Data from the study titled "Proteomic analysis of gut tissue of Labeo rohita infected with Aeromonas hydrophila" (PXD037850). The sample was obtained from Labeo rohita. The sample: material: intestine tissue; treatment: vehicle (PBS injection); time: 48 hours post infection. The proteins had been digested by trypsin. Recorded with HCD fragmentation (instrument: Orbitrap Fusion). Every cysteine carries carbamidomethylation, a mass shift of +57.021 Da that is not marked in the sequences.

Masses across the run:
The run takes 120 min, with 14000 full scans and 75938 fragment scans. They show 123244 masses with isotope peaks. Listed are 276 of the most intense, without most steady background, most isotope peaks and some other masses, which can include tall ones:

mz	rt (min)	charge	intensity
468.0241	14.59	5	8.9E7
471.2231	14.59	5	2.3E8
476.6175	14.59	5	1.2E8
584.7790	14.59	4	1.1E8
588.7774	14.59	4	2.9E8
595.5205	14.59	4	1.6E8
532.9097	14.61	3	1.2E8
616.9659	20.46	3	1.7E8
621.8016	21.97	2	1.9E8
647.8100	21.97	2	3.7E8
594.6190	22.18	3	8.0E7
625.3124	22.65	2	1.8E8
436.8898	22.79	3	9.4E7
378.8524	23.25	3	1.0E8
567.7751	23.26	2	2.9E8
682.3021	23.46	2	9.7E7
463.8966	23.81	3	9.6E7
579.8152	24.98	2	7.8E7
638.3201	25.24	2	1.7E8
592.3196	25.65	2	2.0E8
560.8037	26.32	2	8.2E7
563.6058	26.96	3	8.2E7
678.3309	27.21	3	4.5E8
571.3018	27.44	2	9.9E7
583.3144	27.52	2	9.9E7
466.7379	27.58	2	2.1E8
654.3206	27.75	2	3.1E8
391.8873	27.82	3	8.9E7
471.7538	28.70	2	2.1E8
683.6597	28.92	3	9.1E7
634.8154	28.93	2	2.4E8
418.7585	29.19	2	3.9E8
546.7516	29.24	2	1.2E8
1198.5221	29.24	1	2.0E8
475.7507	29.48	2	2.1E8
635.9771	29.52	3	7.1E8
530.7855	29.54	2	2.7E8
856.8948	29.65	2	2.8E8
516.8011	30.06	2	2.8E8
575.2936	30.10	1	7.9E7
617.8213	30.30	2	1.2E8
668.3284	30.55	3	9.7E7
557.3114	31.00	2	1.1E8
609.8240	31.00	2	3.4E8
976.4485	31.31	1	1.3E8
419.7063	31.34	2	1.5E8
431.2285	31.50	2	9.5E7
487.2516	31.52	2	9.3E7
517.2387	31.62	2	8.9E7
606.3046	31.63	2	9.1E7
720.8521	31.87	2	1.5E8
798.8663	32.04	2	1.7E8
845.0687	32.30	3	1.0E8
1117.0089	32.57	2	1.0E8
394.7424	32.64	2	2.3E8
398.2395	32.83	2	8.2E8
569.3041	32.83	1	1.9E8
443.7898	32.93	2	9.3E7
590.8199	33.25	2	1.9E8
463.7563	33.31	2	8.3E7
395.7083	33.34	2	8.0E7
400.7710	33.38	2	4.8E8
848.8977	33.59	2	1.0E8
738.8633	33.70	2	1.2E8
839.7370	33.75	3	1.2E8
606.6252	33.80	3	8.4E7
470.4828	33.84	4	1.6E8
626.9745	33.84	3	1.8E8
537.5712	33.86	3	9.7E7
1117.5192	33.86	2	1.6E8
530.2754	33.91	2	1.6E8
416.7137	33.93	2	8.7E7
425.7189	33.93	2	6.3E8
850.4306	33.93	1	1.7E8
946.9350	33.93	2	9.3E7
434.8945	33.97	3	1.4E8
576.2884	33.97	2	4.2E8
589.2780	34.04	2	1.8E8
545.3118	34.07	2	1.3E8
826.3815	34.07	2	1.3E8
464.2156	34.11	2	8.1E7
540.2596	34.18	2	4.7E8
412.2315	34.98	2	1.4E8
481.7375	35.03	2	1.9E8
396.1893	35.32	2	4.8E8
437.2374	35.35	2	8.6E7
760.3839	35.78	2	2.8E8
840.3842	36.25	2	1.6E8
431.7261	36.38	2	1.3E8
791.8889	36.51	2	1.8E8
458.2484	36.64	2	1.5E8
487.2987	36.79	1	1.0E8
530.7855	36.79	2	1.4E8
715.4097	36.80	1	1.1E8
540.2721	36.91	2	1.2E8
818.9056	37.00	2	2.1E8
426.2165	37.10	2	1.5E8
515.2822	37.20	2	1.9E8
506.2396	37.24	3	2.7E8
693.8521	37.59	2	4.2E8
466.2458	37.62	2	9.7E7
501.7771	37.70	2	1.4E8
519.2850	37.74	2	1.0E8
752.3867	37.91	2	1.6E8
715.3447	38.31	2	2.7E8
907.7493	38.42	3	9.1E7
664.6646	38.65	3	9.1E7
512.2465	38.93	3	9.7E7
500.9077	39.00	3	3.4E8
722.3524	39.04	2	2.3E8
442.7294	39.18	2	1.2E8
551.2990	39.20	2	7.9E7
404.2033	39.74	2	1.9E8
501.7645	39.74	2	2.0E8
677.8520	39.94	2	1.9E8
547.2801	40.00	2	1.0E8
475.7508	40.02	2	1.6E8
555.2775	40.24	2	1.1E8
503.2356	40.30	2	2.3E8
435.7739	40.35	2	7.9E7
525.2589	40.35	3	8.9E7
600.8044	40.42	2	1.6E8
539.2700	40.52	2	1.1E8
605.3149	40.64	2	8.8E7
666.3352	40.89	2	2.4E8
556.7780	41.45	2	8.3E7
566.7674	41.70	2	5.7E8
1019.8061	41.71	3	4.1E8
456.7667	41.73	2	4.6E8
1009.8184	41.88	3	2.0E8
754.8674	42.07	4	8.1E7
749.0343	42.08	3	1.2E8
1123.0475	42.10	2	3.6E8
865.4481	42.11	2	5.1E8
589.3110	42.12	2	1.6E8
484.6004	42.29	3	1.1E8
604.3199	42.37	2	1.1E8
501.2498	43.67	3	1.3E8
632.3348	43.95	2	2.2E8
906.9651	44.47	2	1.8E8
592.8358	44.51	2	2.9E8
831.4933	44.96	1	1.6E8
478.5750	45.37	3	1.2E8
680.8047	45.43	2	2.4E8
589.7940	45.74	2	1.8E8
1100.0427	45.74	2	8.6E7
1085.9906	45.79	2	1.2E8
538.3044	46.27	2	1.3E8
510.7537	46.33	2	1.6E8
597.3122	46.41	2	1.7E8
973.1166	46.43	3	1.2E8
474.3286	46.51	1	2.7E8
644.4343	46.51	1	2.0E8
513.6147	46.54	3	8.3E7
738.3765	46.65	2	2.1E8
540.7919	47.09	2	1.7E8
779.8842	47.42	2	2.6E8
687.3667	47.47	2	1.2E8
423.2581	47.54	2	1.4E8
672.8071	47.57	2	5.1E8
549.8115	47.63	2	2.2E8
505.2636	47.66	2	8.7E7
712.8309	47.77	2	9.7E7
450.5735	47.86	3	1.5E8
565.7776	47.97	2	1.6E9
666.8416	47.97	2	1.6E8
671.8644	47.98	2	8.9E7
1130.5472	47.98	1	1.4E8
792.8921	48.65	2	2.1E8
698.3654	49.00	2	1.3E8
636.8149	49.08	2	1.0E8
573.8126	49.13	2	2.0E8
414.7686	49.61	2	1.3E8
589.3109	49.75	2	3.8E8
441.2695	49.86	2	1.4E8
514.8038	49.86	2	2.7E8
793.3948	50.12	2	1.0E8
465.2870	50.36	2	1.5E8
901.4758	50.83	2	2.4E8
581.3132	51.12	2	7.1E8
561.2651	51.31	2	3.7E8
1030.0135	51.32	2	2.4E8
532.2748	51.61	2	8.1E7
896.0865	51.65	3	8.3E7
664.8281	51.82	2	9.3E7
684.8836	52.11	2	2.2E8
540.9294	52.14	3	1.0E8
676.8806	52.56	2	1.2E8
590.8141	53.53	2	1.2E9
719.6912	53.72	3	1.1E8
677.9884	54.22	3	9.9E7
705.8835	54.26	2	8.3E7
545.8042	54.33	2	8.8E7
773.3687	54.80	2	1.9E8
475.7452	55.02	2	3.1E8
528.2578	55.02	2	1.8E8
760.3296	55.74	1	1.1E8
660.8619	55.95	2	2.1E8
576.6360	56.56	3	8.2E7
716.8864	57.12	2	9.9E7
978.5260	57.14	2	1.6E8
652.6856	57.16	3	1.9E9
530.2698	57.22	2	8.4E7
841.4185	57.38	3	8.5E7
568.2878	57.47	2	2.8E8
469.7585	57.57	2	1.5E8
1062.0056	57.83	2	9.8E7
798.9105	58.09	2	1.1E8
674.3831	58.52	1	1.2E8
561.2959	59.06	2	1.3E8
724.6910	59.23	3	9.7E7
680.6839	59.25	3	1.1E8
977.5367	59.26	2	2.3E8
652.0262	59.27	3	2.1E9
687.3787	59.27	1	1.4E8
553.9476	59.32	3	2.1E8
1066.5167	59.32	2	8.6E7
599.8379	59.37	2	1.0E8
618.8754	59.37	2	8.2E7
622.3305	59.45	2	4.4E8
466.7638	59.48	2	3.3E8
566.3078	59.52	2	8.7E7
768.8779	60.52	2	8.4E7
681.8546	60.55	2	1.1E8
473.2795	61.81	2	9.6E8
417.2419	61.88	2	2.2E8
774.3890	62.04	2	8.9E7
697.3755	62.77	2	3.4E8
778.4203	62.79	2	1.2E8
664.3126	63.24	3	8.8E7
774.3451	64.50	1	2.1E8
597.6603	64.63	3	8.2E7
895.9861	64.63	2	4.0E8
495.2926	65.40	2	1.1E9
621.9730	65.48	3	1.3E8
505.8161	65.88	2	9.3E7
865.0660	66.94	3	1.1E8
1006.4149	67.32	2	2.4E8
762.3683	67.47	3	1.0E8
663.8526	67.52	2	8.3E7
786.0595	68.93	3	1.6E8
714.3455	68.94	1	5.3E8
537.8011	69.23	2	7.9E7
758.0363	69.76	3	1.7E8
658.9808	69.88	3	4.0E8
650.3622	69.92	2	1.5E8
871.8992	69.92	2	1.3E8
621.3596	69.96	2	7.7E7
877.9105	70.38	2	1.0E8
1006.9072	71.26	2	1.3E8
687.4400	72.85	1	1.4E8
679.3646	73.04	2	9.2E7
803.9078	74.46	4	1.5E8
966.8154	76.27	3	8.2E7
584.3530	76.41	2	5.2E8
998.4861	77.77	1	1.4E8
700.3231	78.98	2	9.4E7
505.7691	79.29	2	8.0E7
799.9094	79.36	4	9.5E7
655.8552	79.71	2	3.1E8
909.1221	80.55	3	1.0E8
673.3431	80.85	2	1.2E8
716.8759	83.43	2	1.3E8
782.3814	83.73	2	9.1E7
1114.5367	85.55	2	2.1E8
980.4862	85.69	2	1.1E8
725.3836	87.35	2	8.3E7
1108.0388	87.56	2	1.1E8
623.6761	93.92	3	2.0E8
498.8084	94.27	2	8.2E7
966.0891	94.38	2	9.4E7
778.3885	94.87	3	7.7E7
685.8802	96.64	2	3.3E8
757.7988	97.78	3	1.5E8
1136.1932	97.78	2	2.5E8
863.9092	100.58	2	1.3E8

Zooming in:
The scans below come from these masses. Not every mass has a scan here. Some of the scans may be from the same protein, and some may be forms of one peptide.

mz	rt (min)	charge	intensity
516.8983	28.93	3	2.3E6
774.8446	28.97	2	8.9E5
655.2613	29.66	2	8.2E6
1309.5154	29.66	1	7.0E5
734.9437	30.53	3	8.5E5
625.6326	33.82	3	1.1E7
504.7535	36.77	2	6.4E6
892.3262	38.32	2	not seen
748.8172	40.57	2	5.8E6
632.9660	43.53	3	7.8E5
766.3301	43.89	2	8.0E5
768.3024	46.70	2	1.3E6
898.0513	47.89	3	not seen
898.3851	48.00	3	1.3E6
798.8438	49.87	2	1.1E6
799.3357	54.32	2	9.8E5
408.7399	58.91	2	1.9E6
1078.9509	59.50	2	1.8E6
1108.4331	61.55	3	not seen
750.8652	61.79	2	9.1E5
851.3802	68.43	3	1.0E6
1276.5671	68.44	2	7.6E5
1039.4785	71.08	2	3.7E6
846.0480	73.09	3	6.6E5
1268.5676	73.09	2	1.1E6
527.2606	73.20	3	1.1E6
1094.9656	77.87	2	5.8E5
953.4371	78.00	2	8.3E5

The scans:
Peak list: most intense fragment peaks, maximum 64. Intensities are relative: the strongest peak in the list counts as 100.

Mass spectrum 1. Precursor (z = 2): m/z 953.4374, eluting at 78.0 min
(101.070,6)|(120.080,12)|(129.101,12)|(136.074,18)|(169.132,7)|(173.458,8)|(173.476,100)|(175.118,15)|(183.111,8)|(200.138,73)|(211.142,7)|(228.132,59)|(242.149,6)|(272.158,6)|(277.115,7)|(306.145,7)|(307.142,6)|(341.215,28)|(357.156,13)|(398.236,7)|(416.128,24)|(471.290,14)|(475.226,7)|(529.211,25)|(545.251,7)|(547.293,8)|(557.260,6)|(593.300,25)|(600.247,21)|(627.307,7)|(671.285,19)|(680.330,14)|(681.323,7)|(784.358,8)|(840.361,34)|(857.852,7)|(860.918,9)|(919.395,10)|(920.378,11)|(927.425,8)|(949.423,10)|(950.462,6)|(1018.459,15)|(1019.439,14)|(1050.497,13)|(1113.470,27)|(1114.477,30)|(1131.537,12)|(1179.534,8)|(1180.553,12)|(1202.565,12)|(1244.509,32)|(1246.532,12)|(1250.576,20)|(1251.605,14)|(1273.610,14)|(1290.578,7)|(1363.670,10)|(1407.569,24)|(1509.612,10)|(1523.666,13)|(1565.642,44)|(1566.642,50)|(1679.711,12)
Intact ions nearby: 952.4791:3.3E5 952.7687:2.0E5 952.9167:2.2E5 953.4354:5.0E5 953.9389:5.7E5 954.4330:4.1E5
Likeliest peptide: NLIGTYMCICSPGYTR
Reliability: 99%
Runners-up: none close
From: Fibrillin-1 (ROHU_027527, A0A498M6Z5)
Marked peaks: 200.138 a2; 228.132 b2; 1566.642 y13 iso1; 1565.642 y13; 840.361 y7; 1244.509 y10; 1114.477 y9 iso1; 341.215 b3; 1113.470 y9; 593.300 y5; 1407.569 y11; 136.074 imm. Y; 175.118 y1; 680.330 y6; 398.236 b4; 272.158 internal IGT

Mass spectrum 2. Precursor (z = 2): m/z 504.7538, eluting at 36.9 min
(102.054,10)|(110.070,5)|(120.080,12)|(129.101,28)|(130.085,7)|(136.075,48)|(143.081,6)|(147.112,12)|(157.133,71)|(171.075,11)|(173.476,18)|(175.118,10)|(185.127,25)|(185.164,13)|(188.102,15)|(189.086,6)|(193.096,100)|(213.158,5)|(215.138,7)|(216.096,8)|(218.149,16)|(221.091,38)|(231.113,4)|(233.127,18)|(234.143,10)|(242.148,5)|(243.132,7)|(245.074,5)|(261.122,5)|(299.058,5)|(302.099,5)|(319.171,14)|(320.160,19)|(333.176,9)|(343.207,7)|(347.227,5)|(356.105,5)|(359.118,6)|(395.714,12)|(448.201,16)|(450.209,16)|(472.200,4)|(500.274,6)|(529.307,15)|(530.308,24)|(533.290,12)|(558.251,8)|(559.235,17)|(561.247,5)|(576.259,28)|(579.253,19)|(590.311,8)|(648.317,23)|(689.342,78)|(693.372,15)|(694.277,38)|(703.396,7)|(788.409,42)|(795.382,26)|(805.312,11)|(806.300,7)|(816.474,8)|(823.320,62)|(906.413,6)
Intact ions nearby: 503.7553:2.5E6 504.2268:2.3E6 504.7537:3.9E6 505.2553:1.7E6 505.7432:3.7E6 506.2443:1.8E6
Likeliest peptide: GYVLQDDAK
Reliability: 99%
Runners-up: none close
From: Fibrillin-1 (ROHU_027527, A0A498M6Z5)
Marked peaks: 193.096 a2; 689.342 y6; 136.075 imm. Y; 788.409 y7; 221.091 b2; 576.259 y5; 129.101 y1-18; 320.160 b3; 559.235 y5-17; 218.149 y2; 448.201 y4; 185.164 internal VL-28; 147.112 y1; 333.176 y3; 558.251 y5-18; 130.085 y1-17; 359.118 internal QDD; 242.148 internal LQ; 213.158 internal VL; 302.099 internal DDA; 472.200 internal LQDD
Another precursor seems to contribute: NTFDGEISK [z=2] - 216.096 b2; 234.143 y2; 347.227 y3; 533.290 y5; 648.317 y6; 795.382 y7

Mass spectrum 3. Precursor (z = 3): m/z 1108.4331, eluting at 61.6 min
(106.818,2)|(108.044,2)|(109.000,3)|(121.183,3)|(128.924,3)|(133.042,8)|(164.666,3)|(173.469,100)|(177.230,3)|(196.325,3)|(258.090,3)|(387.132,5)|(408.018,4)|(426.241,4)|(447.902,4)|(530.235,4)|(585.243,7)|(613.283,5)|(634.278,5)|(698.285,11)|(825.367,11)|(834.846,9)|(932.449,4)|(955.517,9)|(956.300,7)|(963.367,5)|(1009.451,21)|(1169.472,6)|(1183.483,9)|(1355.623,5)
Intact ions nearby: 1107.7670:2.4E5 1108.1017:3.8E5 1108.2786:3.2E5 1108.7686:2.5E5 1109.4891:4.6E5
Likeliest peptide: GLCCCSAM[+15.9949]PGQGWGDPCEICPSPDEEAHK via the M+2 peak
Reliability: 55%
Runners-up: none of these [45%]
From: Fibrillin-1 (ROHU_027527, A0A498M6Z5), if the peptide is right
Marked peaks: 1009.451 y9; 825.367 y7; 1183.483 y21^2; 834.846 y14^2; 133.042 imm. C(cam); 956.300 b8; 585.243 y10^2; 1169.472 y10; 613.283 y5; 387.132 internal PCE

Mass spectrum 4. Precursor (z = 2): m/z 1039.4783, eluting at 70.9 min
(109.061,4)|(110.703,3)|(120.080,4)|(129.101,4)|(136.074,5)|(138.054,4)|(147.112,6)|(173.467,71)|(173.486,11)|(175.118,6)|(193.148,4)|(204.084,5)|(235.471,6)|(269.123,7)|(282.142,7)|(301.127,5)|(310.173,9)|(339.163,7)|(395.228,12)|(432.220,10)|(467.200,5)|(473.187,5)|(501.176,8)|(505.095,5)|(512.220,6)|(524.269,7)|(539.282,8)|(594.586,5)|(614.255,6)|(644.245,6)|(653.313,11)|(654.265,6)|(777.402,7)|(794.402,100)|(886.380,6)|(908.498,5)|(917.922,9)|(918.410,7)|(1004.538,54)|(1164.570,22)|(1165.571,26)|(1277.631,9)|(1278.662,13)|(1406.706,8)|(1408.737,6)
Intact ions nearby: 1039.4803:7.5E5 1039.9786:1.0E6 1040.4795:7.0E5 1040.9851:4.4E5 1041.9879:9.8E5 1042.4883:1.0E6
Likeliest peptide: GWGPNCELCPLPGTTQYK
Reliability: 99%
Runners-up: none close
From: Fibrillin-1 (ROHU_027527, A0A498M6Z5)
Marked peaks: 794.402 y7; 1004.538 y9; 1165.571 y10 iso1; 1164.570 y10; 1277.631 y11; 310.173 y2; 917.922 y16^2; 501.176 internal PNCE; 1406.706 y12; 539.282 y4; 269.123 internal GPN; 147.112 y1; 512.220 b5; 614.255 internal PNCEL; 136.074 imm. Y; 301.127 b3; 129.101 y1-18

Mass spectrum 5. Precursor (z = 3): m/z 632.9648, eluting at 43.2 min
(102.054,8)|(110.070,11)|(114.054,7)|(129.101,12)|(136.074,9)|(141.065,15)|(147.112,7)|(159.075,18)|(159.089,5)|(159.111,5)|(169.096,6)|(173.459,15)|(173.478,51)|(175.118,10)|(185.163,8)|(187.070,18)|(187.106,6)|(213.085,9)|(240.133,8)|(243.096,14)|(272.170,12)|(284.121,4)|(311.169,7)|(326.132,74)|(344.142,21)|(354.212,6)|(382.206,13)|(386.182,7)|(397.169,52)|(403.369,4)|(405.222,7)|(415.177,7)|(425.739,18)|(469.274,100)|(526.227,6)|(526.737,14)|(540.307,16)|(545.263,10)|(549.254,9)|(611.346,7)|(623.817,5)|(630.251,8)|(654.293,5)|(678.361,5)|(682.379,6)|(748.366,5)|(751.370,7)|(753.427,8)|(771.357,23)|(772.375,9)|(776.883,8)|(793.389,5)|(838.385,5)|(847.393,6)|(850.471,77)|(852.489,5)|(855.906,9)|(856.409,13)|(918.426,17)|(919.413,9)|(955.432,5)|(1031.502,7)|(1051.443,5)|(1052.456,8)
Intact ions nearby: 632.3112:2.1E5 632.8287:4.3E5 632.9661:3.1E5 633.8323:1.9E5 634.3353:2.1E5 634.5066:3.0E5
Likeliest peptide: GEGGTVNNHIFPEGSEPR
Reliability: 90%
Runners-up: none close
From: ubiquitinyl hydrolase 1 (ROHU_024140, A0A498MKG8)
Marked peaks: 771.357 y7; 159.075 a2; 187.070 b2; 918.426 y8; 856.409 y16^2 iso1; 272.170 y2; 110.070 imm. H; 175.118 y1; 545.263 y5; 855.906 y16^2; 102.054 imm. E; 386.182 y7^2; 1031.502 y9; 847.393 y16-17^2; 748.366 y13^2

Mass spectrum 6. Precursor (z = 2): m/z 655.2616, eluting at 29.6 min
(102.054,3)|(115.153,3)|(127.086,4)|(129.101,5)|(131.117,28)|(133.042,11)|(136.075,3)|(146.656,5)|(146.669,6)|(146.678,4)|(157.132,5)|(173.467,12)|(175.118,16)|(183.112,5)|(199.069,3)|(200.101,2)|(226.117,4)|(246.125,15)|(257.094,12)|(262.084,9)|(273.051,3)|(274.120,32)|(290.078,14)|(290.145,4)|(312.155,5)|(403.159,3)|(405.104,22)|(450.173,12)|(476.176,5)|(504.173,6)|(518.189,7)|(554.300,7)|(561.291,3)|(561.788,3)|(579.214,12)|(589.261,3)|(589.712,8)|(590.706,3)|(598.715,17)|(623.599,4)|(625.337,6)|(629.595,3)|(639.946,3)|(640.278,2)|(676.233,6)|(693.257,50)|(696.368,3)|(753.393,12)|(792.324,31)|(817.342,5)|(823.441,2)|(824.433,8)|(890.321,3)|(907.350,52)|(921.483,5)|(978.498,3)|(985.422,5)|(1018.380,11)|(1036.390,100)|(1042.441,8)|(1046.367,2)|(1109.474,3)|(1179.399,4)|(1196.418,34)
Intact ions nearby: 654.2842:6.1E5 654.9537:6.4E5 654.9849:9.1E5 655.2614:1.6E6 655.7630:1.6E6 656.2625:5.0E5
Likeliest peptide: ICEDVNECDR
Reliability: 99%
Runners-up: none close
From: Fibrillin-1 (ROHU_027527, A0A498M6Z5)
Marked peaks: 1036.390 y8; 907.350 y7; 693.257 y5; 1196.418 y9; 274.120 b2; 792.324 y6; 405.104 internal CED; 598.715 y9^2; 175.118 y1; 246.125 a2; 290.078 internal CE; 579.214 y4; 450.173 y3; 1018.380 y8-18; 133.042 imm. C(cam); 262.084 internal CE-28; 589.712 y9-18^2; 518.189 b4; 504.173 internal CEDV; 676.233 y5-17; 290.145 y2; 1179.399 y9-17; 890.321 y7-17; 403.159 b3; 102.054 imm. E

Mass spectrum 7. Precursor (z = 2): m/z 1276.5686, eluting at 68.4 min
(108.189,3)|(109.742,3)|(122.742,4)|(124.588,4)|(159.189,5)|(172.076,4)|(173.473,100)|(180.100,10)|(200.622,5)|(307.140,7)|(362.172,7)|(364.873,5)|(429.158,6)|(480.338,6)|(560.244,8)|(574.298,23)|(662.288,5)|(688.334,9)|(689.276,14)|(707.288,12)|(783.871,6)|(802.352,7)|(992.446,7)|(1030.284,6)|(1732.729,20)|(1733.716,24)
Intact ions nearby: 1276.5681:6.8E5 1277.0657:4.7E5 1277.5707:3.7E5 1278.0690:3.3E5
Likeliest peptide: IM[+15.9949]TTDEIPVDVDECTENPGICK
Reliability: 90%
Runners-up: none close
From: Fibrillin-1 (ROHU_027527, A0A498M6Z5)
Marked peaks: 574.298 y5; 1732.729 y15; 689.276 b6-18; 707.288 b6; 688.334 y6; 560.244 b5-18; 362.172 b3; 307.140 y2; 802.352 b7-18

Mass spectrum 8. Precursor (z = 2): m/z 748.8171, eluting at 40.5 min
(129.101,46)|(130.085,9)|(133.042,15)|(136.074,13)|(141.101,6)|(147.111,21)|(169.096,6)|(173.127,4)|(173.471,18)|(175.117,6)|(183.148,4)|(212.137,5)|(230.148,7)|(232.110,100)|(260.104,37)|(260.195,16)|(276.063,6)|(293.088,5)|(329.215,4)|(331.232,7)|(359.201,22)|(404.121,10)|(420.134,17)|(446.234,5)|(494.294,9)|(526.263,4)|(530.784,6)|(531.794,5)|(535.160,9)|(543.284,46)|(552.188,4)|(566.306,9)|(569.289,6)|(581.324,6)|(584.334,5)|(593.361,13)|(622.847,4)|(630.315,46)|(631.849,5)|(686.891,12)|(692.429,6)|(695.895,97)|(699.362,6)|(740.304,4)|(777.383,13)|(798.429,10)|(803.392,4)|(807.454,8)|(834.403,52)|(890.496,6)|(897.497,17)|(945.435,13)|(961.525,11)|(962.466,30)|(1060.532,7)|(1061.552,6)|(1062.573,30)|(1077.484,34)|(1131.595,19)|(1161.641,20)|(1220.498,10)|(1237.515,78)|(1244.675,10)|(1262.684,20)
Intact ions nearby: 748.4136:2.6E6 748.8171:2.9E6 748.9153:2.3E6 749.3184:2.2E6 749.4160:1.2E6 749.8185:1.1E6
Likeliest peptide: CVCDQGFSPSPSR
Reliability: 99%
Runners-up: none close
From: Fibrillin-1 (ROHU_027527, A0A498M6Z5)
Marked peaks: 232.110 a2; 1237.515 y11; 834.403 y8; 630.315 y6; 543.284 y5; 260.104 b2; 1077.484 y10; 962.466 y9; 359.201 y3; 420.134 b3; 133.042 a1; 945.435 y9-17; 777.383 y7; 404.121 internal CDQ; 1220.498 y11-17; 535.160 b4; 276.063 internal CD; 175.117 y1; 446.234 y4; 526.263 y5-17; 740.304 p-17^2

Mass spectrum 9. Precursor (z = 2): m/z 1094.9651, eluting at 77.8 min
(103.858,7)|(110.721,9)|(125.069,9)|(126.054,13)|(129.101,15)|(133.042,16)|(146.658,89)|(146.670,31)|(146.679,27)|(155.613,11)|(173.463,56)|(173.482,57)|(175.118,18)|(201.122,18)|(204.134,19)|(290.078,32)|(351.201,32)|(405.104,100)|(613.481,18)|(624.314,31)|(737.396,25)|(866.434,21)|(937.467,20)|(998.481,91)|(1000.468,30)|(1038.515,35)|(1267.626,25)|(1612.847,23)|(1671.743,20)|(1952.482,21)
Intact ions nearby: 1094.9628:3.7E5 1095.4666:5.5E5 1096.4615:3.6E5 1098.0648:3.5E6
Likeliest peptide: CEDIDECTQTAEICIFGK
Reliability: 99%
Runners-up: none close
From: Fibrillin-1 (ROHU_027527, A0A498M6Z5)
Marked peaks: 405.104 b3; 1038.515 y9; 351.201 y3; 290.078 b2; 624.314 y5; 1267.626 y11; 737.396 y6; 866.434 y7; 937.467 y8; 1671.743 y14; 204.134 y2; 133.042 a1; 129.101 y1-18

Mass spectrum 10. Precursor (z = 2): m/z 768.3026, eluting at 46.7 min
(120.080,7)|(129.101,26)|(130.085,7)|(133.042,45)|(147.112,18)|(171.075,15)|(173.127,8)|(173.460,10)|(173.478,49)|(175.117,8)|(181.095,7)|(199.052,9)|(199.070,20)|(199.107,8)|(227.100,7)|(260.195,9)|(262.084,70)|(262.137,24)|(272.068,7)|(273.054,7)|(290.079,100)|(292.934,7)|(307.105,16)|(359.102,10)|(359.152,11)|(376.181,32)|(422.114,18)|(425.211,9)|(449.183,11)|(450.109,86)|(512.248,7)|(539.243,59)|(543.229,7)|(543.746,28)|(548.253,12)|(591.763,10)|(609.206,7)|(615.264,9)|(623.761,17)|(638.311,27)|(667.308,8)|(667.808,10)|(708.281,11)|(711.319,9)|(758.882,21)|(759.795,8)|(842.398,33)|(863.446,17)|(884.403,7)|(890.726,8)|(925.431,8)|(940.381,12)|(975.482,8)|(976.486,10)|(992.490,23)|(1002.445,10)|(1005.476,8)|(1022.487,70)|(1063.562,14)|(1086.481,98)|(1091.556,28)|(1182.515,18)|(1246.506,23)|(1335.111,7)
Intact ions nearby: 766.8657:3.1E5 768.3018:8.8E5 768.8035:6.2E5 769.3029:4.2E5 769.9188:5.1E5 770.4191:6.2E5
Likeliest peptide: CECPM[+15.9949]GFVYNDK
Reliability: 99%
Runners-up: none close
From: Fibrillin-1 (ROHU_027527, A0A498M6Z5)
Marked peaks: 290.079 b2; 1086.481 y9; 450.109 b3; 1022.487 y9-64; 262.084 a2; 539.243 y4; 133.042 a1; 842.398 y7; 376.181 y3; 543.746 y9^2; 638.311 y5; 129.101 y1-18; 262.137 y2; 1246.506 y10; 1182.515 y10-64; 147.112 y1; 422.114 a3; 623.761 y10^2; 548.253 internal PM[+15.9949]GFV; 449.183 internal PM[+15.9949]GF; 359.152 y3-17; 591.763 y10-64^2; 925.431 y8-64; 120.080 imm. F; 130.085 y1-17; 272.068 b2-18

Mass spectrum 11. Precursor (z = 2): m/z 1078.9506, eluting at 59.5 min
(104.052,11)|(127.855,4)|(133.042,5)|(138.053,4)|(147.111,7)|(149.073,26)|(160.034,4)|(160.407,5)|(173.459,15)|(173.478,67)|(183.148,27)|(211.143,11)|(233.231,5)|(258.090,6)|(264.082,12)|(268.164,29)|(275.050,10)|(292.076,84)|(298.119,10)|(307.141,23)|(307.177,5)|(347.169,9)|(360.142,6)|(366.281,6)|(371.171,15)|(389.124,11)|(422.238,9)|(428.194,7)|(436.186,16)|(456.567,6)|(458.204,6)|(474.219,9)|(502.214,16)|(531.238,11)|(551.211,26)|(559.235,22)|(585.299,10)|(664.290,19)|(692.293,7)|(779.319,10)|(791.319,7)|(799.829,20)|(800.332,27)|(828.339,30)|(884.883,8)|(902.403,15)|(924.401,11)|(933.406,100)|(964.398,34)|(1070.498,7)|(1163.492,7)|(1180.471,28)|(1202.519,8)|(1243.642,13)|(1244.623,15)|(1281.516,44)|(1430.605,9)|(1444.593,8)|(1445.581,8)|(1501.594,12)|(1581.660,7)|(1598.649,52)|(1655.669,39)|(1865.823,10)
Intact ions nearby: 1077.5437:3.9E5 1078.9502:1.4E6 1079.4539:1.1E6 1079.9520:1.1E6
Likeliest peptide: MCPLGPGYTTDGQDIDECK
Reliability: 99%
Runners-up: none close
From: Fibrillin-1 (ROHU_027527, A0A498M6Z5)
Marked peaks: 933.406 y17^2; 292.076 b2; 1598.649 y14; 1281.516 y11; 1655.669 y15; 964.398 y8; 828.339 y15^2; 268.164 internal PLG; 1180.471 y10; 183.148 internal PL-28; 800.332 y14^2 iso1; 551.211 y4; 307.141 y2; 559.235 b5; 799.829 y14^2; 664.290 y5; 436.186 y3; 502.214 b4; 371.171 internal CPL; 1501.594 y13; 264.082 a2; 531.238 a5; 104.052 imm. M; 211.143 internal PL; 389.124 b3; 924.401 y17-18^2; 1865.823 y17; 779.319 y6; 585.299 internal PLGPGY; 474.219 a4; 422.238 internal PLGPG; 1444.593 y12; 884.883 y16^2; 147.111 y1; 428.194 internal CPLG; 791.319 y14-17^2; 258.090 internal CP; 133.042 imm. C(cam)

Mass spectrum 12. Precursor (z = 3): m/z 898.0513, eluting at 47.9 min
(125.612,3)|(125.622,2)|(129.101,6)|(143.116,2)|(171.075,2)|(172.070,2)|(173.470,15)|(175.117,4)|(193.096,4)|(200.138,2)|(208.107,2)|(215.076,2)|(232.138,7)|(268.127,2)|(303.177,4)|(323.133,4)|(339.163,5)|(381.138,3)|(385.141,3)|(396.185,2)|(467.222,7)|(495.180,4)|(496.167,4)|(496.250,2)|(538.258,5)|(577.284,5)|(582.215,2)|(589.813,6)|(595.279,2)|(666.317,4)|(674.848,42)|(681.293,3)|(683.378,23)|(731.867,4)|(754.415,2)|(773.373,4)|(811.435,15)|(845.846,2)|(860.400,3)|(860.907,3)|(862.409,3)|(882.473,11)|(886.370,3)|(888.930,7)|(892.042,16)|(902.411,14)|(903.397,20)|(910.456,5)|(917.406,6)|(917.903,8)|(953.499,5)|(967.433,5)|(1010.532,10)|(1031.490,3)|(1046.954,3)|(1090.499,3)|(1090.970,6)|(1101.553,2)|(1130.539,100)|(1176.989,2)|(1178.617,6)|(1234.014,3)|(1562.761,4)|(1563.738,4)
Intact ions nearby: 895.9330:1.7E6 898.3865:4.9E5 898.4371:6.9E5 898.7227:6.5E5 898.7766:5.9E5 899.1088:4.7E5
Likeliest peptide: QPNGDSCVDLNECTAKPGICEN[+0.9840]GR
Reliability: 85%
Runners-up: none of these [15%]
From: Fibrillin-1 (ROHU_027527, A0A498M6Z5)
Marked peaks: 903.397 y8; 892.042 p-18^3; 917.903 y16^2; 232.138 y2; 1090.970 y19^2; 967.433 y17^2; 495.180 b5-17; 175.117 y1; 323.133 b3-17; 860.907 y15^2 iso1; 1234.014 y22^2; 886.370 y8-17; 860.400 y15^2; 1031.490 y9; 1176.989 y21^2; 582.215 b6-17; 208.107 b2-18

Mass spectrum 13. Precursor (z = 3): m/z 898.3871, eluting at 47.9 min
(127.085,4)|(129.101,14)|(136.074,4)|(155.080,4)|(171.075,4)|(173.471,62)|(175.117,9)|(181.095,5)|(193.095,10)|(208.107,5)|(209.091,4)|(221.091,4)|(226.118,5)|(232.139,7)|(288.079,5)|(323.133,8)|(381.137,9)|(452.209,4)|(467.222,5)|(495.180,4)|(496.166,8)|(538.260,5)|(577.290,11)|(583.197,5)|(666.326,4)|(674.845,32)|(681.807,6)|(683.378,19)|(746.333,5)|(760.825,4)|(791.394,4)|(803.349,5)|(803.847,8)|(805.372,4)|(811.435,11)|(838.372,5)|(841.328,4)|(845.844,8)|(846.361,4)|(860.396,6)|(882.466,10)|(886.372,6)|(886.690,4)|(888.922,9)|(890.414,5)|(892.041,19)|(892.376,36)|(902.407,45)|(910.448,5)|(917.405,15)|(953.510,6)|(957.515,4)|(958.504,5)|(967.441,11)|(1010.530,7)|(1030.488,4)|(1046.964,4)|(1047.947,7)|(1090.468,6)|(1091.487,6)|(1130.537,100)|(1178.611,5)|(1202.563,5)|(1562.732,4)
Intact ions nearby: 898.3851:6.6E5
Likeliest peptide: QPN[+0.9840]GDSCVDLNECTAKPGICENGR via the M+1 peak
Reliability: 90%
Runners-up: none close
From: Fibrillin-1 (ROHU_027527, A0A498M6Z5)
Marked peaks: 902.407 y8; 892.376 p-17^3; 892.041 p-18^3; 917.405 y16^2; 381.137 b4-17; 175.117 y1; 803.847 y14^2 iso1; 496.166 b5-17; 323.133 b3-18; 232.139 y2; 1090.468 y19^2; 681.807 y12^2; 226.118 b2; 746.333 y13^2; 208.107 b2-18; 803.349 y14^2; 583.197 b6-17; 288.079 internal N[+0.9840]GD; 1030.488 y9; 209.091 b2-17; 1046.964 y18^2; 495.180 b5-18

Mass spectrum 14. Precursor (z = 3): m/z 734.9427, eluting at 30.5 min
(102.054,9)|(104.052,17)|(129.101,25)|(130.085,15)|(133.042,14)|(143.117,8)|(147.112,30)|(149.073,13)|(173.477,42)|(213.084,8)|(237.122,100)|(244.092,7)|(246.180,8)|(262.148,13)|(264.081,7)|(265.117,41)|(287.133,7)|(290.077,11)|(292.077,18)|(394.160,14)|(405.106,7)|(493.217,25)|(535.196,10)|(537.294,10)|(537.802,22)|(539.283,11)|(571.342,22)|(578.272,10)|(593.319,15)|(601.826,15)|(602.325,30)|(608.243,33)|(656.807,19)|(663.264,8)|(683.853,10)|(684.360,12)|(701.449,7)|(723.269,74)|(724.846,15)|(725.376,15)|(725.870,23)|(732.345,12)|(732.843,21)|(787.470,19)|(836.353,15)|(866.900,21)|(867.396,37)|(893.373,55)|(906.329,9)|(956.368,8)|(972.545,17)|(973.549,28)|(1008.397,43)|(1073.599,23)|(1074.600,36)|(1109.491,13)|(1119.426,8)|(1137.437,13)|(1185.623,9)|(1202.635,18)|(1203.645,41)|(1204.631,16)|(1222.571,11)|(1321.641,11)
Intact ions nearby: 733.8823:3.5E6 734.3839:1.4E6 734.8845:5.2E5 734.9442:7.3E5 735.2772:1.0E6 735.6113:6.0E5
Likeliest peptide: MCKDQNECEDGLDDCASR
Reliability: 99%
Runners-up: none close
From: Fibrillin-1 (ROHU_027527, A0A498M6Z5)
Marked peaks: 723.269 y6; 893.373 y8; 1008.397 y9; 608.243 y5; 493.217 y4; 292.077 b2; 104.052 imm. M; 836.353 y7; 133.042 imm. C(cam); 1137.437 y10; 262.148 y2; 535.196 b4; 102.054 imm. E; 906.329 b7; 956.368 y16^2; 1119.426 y10-18; 264.081 a2; 405.106 internal CED

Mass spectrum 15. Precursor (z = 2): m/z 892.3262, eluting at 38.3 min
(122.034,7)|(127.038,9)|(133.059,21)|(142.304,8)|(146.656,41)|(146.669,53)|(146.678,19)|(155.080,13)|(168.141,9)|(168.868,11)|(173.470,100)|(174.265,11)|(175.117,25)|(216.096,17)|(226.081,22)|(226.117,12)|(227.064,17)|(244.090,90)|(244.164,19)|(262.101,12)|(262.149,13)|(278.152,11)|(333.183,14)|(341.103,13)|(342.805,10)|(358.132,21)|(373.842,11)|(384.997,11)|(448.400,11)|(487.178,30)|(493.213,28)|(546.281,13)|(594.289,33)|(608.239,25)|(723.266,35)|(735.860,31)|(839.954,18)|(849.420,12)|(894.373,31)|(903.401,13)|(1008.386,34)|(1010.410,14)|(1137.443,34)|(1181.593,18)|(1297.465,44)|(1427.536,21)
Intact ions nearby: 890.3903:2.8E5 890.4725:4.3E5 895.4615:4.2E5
Relative to scan 14, the neutral mass is about 419.17 Da lighter. Shared peaks include scan 14's y2, y4, y5, y6, y9 and y10.
Likeliest peptide: DQNECEDGLDDCASR
Reliability: 99%
Runners-up: none close
From: Fibrillin-1 (ROHU_027527, A0A498M6Z5)
Marked peaks: 244.090 b2; 1297.465 y11; 723.266 y6; 1137.443 y10; 1008.386 y9; 487.178 b4; 493.213 y4; 608.239 y5; 175.117 y1; 226.081 b2-18; 358.132 b3; 227.064 b2-17; 216.096 a2; 333.183 y3; 341.103 b3-17; 262.149 y2

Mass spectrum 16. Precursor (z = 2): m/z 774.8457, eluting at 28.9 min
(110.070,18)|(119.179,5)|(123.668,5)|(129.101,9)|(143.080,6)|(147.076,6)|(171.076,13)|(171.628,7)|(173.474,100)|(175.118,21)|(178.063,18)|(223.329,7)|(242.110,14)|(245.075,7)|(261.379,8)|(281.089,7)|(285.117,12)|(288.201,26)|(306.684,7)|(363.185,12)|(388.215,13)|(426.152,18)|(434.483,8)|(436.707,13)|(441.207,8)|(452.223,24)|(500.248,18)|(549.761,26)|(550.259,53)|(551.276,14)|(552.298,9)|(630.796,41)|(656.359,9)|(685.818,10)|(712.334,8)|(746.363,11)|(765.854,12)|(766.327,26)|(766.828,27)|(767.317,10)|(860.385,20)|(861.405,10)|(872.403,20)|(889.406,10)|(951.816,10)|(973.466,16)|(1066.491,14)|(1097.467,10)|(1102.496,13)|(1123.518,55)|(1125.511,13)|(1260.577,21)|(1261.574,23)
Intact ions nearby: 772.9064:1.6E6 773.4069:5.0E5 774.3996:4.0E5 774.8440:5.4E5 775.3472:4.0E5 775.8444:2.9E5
Likeliest peptide: CQHGCQNLVGGYR
Reliability: 90%
Runners-up: none close
From: Fibrillin-1 (ROHU_027527, A0A498M6Z5)
Marked peaks: 1123.518 y10; 630.796 y11^2; 766.828 p-17^2 iso1; 766.327 p-17^2; 452.223 y4; 1261.574 y11 iso1; 1260.577 y11; 175.118 y1; 426.152 b3; 110.070 imm. H; 1066.491 y9; 1097.467 b9

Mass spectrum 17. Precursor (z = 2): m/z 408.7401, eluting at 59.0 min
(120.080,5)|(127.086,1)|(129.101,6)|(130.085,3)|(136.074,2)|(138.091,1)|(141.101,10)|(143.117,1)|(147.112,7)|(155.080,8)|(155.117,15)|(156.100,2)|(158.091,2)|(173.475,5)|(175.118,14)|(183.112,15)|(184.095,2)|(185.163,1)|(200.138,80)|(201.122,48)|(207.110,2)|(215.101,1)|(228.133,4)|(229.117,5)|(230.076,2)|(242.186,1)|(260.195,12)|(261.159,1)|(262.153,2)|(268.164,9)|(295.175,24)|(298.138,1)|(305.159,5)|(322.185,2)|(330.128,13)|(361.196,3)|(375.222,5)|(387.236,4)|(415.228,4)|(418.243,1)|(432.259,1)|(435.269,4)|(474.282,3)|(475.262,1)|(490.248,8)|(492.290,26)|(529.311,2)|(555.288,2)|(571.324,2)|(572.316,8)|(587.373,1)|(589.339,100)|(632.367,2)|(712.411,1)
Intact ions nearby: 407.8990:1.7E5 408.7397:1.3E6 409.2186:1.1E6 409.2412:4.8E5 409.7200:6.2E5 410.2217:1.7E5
Likeliest peptide: NIPGLFR
Reliability: 99%
Runners-up: none close
From: Fibrillin-1 (ROHU_027527, A0A498M6Z5)
Marked peaks: 589.339 y5; 200.138 a2; 492.290 y4; 295.175 y5^2; 175.118 y1; 268.164 internal IPG; 155.080 internal PG; 572.316 y5-17; 305.159 y2-17; 120.080 imm. F; 228.133 b2; 435.269 y3; 415.228 internal PGLF; 474.282 y4-18; 322.185 y2; 158.091 y1-17; 418.243 y3-17; 475.262 y4-17; 127.086 internal PG-28; 261.159 internal LF

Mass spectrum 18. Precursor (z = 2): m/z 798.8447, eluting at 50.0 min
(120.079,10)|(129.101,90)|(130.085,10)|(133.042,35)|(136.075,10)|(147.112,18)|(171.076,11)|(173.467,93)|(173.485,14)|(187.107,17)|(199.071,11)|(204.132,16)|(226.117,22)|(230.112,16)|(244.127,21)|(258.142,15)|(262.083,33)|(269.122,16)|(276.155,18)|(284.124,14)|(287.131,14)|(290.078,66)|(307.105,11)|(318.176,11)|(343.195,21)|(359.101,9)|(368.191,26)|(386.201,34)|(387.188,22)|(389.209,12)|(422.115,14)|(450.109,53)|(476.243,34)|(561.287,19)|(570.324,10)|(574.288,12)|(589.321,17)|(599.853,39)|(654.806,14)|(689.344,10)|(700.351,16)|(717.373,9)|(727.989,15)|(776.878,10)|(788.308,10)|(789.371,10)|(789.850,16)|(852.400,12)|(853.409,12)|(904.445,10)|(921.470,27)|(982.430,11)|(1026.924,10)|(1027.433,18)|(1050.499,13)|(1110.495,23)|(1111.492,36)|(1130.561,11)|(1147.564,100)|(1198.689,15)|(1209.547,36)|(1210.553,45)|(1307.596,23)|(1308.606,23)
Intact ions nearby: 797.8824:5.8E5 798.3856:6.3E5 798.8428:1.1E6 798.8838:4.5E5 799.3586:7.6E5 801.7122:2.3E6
Likeliest peptide: CECPEGFQLSANGK
Reliability: 99%
Runners-up: none close
From: Fibrillin-1 (ROHU_027527, A0A498M6Z5)
Marked peaks: 1147.564 y11; 129.101 y1-18; 290.078 b2; 450.109 b3; 133.042 a1; 476.243 y5; 386.201 internal LSAN; 262.083 a2; 921.470 y9; 1308.606 y12 iso1; 1307.596 y12; 147.112 y1; 187.107 y2-17; 589.321 y6; 204.132 y2; 700.351 y7-17; 284.124 internal PEG; 422.115 a3; 574.288 y11^2; 389.209 y4; 318.176 y3; 120.079 imm. F; 130.085 y1-17; 904.445 y9-17

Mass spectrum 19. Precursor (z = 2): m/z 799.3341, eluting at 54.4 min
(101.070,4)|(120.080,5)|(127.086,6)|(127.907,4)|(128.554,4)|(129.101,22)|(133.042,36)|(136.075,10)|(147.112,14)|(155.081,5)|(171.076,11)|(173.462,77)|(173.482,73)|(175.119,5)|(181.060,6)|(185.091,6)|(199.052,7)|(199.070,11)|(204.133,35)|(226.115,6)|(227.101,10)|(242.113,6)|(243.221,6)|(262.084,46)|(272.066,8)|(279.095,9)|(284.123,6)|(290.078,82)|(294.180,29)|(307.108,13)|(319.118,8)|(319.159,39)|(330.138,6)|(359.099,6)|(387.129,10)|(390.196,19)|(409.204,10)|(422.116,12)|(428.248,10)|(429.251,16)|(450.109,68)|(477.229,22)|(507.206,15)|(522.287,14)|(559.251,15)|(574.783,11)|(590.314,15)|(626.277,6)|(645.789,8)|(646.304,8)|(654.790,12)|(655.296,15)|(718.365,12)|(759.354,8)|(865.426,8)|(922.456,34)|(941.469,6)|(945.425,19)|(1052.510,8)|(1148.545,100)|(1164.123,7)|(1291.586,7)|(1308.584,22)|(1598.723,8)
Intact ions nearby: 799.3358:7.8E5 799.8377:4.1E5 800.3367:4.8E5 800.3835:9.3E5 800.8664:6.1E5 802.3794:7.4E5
Against scan 18, this peptide measures about 0.98 Da heavier. Shared peaks include scan 18's b2, b3, y1 and y2. Moved by the same mass: that scan's y3 to 319.159, y4 to 390.196, y5 to 477.229, y6 to 590.314, y9 to 922.456.
Likeliest peptide: CECPEGFQLSAN[+0.9840]GK
Reliability: 99%
Runners-up: none close
From: Fibrillin-1 (ROHU_027527, A0A498M6Z5)
Marked peaks: 1148.545 y11; 290.078 b2; 450.109 b3; 262.084 a2; 319.159 y3; 133.042 a1; 204.133 y2; 922.456 y9; 477.229 y5; 1308.584 y12; 129.101 y1-18; 390.196 y4; 655.296 y12^2 iso1; 590.314 y6; 559.251 internal PEGFQ; 147.112 y1; 422.116 a3; 718.365 y7; 654.790 y12^2; 574.783 y11^2; 227.101 internal PE; 387.129 internal ECP; 272.066 b2-18; 865.426 y8; 645.789 y12-18^2; 284.123 internal PEG; 120.080 imm. F; 101.070 imm. Q

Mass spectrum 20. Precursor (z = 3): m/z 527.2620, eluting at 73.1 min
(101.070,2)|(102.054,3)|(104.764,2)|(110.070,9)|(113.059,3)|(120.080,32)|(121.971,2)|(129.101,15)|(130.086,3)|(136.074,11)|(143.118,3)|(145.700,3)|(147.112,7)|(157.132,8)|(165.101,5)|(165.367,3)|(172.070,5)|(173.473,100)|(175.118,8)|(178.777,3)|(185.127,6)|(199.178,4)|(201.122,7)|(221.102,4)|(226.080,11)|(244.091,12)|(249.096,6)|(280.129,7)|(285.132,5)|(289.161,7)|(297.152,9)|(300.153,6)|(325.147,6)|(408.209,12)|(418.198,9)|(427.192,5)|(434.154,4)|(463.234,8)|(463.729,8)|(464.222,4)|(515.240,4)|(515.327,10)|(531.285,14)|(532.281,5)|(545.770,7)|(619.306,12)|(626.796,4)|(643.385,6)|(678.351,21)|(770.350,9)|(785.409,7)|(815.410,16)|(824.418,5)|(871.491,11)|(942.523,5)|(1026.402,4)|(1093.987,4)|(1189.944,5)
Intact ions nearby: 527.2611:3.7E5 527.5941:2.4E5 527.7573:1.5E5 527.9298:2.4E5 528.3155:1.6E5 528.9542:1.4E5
Likeliest peptide: ENVFFQHFIEGGR
Reliability: 99%
Runners-up: none close
From: ubiquitinyl hydrolase 1 (ROHU_024140, A0A498MKG8)
Marked peaks: 120.080 imm. F; 678.351 y6; 815.410 y7; 531.285 y5; 408.209 y7^2; 244.091 b2; 619.306 y10^2; 226.080 b2-18; 110.070 imm. H; 418.198 y4; 463.234 y8-18^2; 463.729 y8-17^2; 175.118 y1; 545.770 y9^2; 289.161 y3; 300.153 internal IEG; 325.147 b3-18; 102.054 a1; 101.070 imm. Q

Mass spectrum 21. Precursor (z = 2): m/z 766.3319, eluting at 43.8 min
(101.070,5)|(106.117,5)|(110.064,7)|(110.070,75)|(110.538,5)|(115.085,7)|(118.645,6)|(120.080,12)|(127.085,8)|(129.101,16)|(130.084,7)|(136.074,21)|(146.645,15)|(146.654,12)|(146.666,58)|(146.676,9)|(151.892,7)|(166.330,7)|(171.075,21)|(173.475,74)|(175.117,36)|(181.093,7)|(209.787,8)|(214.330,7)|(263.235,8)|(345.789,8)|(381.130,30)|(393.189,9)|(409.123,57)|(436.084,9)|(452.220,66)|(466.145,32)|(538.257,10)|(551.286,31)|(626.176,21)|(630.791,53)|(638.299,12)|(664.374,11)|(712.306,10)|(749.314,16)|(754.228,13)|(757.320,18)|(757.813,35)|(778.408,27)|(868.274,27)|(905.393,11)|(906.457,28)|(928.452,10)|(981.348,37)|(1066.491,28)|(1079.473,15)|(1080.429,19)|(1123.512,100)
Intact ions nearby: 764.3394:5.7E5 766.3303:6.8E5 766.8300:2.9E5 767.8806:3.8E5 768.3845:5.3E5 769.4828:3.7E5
Relative to scan 16, this peptide measures about 17.03 Da lighter. The peaks in common include that scan's y1, y4, y9, y10 and y11^2. Shifted by that mass: that scan's b3 to 409.123, b9 to 1080.429.
Likeliest peptide: CQ[-17.0265]HGCQNLVGGYR
Reliability: 90%
Runners-up: none close
From: Fibrillin-1 (ROHU_027527, A0A498M6Z5)
Marked peaks: 1123.512 y10; 110.070 imm. H; 452.220 y4; 409.123 b3; 630.791 y11^2; 981.348 b8; 175.117 y1; 757.813 p-17^2; 466.145 b4; 551.286 y5; 381.130 a3; 1066.491 y9; 906.457 y8; 868.274 b7; 778.408 y7; 136.074 imm. Y; 626.176 b5; 1080.429 b9; 757.320 p-18^2; 754.228 b6; 664.374 y6; 101.070 imm. Q

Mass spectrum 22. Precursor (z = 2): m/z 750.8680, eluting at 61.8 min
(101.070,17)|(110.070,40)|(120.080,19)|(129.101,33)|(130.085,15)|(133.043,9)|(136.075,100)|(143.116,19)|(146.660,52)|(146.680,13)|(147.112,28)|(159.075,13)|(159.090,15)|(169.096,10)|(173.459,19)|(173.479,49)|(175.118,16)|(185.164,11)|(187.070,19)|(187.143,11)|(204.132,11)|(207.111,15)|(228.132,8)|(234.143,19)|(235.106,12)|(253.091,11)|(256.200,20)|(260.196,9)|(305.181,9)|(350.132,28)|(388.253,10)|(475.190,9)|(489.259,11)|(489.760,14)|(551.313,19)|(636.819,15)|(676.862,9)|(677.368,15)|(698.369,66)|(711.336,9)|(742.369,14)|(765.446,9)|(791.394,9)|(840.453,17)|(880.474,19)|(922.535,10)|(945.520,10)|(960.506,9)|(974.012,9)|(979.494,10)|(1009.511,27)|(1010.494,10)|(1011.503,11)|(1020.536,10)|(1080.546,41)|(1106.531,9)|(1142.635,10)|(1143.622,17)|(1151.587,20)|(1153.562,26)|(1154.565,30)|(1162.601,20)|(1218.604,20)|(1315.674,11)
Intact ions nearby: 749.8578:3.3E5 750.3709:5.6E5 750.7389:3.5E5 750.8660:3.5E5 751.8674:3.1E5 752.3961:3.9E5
Likeliest peptide: GEYAAEDTIYQLK
Reliability: 99%
Runners-up: none close
From: ubiquitinyl hydrolase 1 (ROHU_024140, A0A498MKG8)
Marked peaks: 136.075 imm. Y; 1080.546 y9; 129.101 y1-18; 147.112 y1; 350.132 b3; 1009.511 y8; 1151.587 y10; 551.313 y4; 880.474 y7; 187.070 b2; 101.070 imm. Q; 130.085 y1-17; 159.075 a2; 388.253 y3; 260.196 y2; 765.446 y6

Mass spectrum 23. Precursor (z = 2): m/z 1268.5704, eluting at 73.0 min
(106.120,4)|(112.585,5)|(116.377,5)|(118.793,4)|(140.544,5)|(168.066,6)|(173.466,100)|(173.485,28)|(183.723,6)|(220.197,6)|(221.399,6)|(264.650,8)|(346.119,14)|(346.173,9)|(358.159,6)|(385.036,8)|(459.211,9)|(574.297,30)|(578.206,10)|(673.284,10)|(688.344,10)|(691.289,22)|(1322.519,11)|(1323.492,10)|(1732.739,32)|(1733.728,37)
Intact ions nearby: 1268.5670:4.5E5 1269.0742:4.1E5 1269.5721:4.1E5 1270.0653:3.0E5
Compared with scan 7, the neutral mass is about 16.00 Da lighter. The peaks in common include that scan's y5, y6 and y15. Moved by the same mass: that scan's b3 to 346.173, b6 to 691.289.
Likeliest peptide: IMTTDEIPVDVDECTENPGICK
Reliability: 90%
Runners-up: none close
From: Fibrillin-1 (ROHU_027527, A0A498M6Z5)
Marked peaks: 1732.739 y15; 574.297 y5; 691.289 b6; 346.119 internal TDE; 1322.519 y11; 688.344 y6; 673.284 b6-18; 346.173 b3; 358.159 internal DEI

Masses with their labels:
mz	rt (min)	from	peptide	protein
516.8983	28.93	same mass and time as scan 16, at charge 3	CQHGCQNLVGGYR	Fibrillin-1 (A0A498M6Z5)
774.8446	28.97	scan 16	CQHGCQNLVGGYR	Fibrillin-1 (A0A498M6Z5)
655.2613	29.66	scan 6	ICEDVNECDR	Fibrillin-1 (A0A498M6Z5)
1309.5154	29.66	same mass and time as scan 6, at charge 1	ICEDVNECDR	Fibrillin-1 (A0A498M6Z5)
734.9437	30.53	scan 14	MCKDQNECEDGLDDCASR	Fibrillin-1 (A0A498M6Z5)
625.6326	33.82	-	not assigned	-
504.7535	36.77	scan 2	GYVLQDDAK	Fibrillin-1 (A0A498M6Z5)
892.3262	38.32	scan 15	DQNECEDGLDDCASR	Fibrillin-1 (A0A498M6Z5)
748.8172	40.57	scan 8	CVCDQGFSPSPSR	Fibrillin-1 (A0A498M6Z5)
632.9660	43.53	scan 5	GEGGTVNNHIFPEGSEPR	ubiquitinyl hydrolase 1 (A0A498MKG8)
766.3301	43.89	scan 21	CQ[-17.0265]HGCQNLVGGYR	Fibrillin-1 (A0A498M6Z5)
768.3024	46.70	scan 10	CECPM[+15.9949]GFVYNDK	Fibrillin-1 (A0A498M6Z5)
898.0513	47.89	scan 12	QPNGDSCVDLNECTAKPGICEN[+0.9840]GR	Fibrillin-1 (A0A498M6Z5)
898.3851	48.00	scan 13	QPN[+0.9840]GDSCVDLNECTAKPGICENGR via the M+1 peak	Fibrillin-1 (A0A498M6Z5)
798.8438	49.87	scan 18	CECPEGFQLSANGK	Fibrillin-1 (A0A498M6Z5)
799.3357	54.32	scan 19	CECPEGFQLSAN[+0.9840]GK	Fibrillin-1 (A0A498M6Z5)
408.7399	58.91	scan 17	NIPGLFR	Fibrillin-1 (A0A498M6Z5)
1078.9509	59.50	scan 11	MCPLGPGYTTDGQDIDECK	Fibrillin-1 (A0A498M6Z5)
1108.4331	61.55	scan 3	GLCCCSAM[+15.9949]PGQGWGDPCEICPSPDEEAHK via the M+2 peak (uncertain)	Fibrillin-1 (A0A498M6Z5), if the peptide is right
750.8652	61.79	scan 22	GEYAAEDTIYQLK	ubiquitinyl hydrolase 1 (A0A498MKG8)
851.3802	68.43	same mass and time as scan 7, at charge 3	IM[+15.9949]TTDEIPVDVDECTENPGICK	Fibrillin-1 (A0A498M6Z5)
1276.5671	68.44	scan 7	IM[+15.9949]TTDEIPVDVDECTENPGICK	Fibrillin-1 (A0A498M6Z5)
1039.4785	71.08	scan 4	GWGPNCELCPLPGTTQYK	Fibrillin-1 (A0A498M6Z5)
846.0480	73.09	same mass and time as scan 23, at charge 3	IMTTDEIPVDVDECTENPGICK	Fibrillin-1 (A0A498M6Z5)
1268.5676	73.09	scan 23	IMTTDEIPVDVDECTENPGICK	Fibrillin-1 (A0A498M6Z5)
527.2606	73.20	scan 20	ENVFFQHFIEGGR	ubiquitinyl hydrolase 1 (A0A498MKG8)
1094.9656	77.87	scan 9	CEDIDECTQTAEICIFGK	Fibrillin-1 (A0A498M6Z5)
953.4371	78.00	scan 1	NLIGTYMCICSPGYTR	Fibrillin-1 (A0A498M6Z5)

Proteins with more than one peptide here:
- Scans 1, 2, 4, 6, 7, 8, 9, 10, 11, 12, 13, 14, 15, 16, 17, 18, 19, 21 and 23: 15 peptides of Fibrillin-1 (ROHU_027527, A0A498M6Z5). These scans cover residues 1311-1317, 1494-1503, 1616-1627, 1792-1809, 1819-1832, 1899-1920, 2028-2045, 2051-2090, 2100-2112, 2153-2170, 2172-2190, 2256-2264 and 2315-2327 of its 2589 residues. Scan 3 may belong here too.
- Scans 5, 20 and 22: 3 peptides of ubiquitinyl hydrolase 1 (ROHU_024140, A0A498MKG8). These scans cover residues 1429-1441, 1556-1568 and 1609-1626 of its 1641 residues.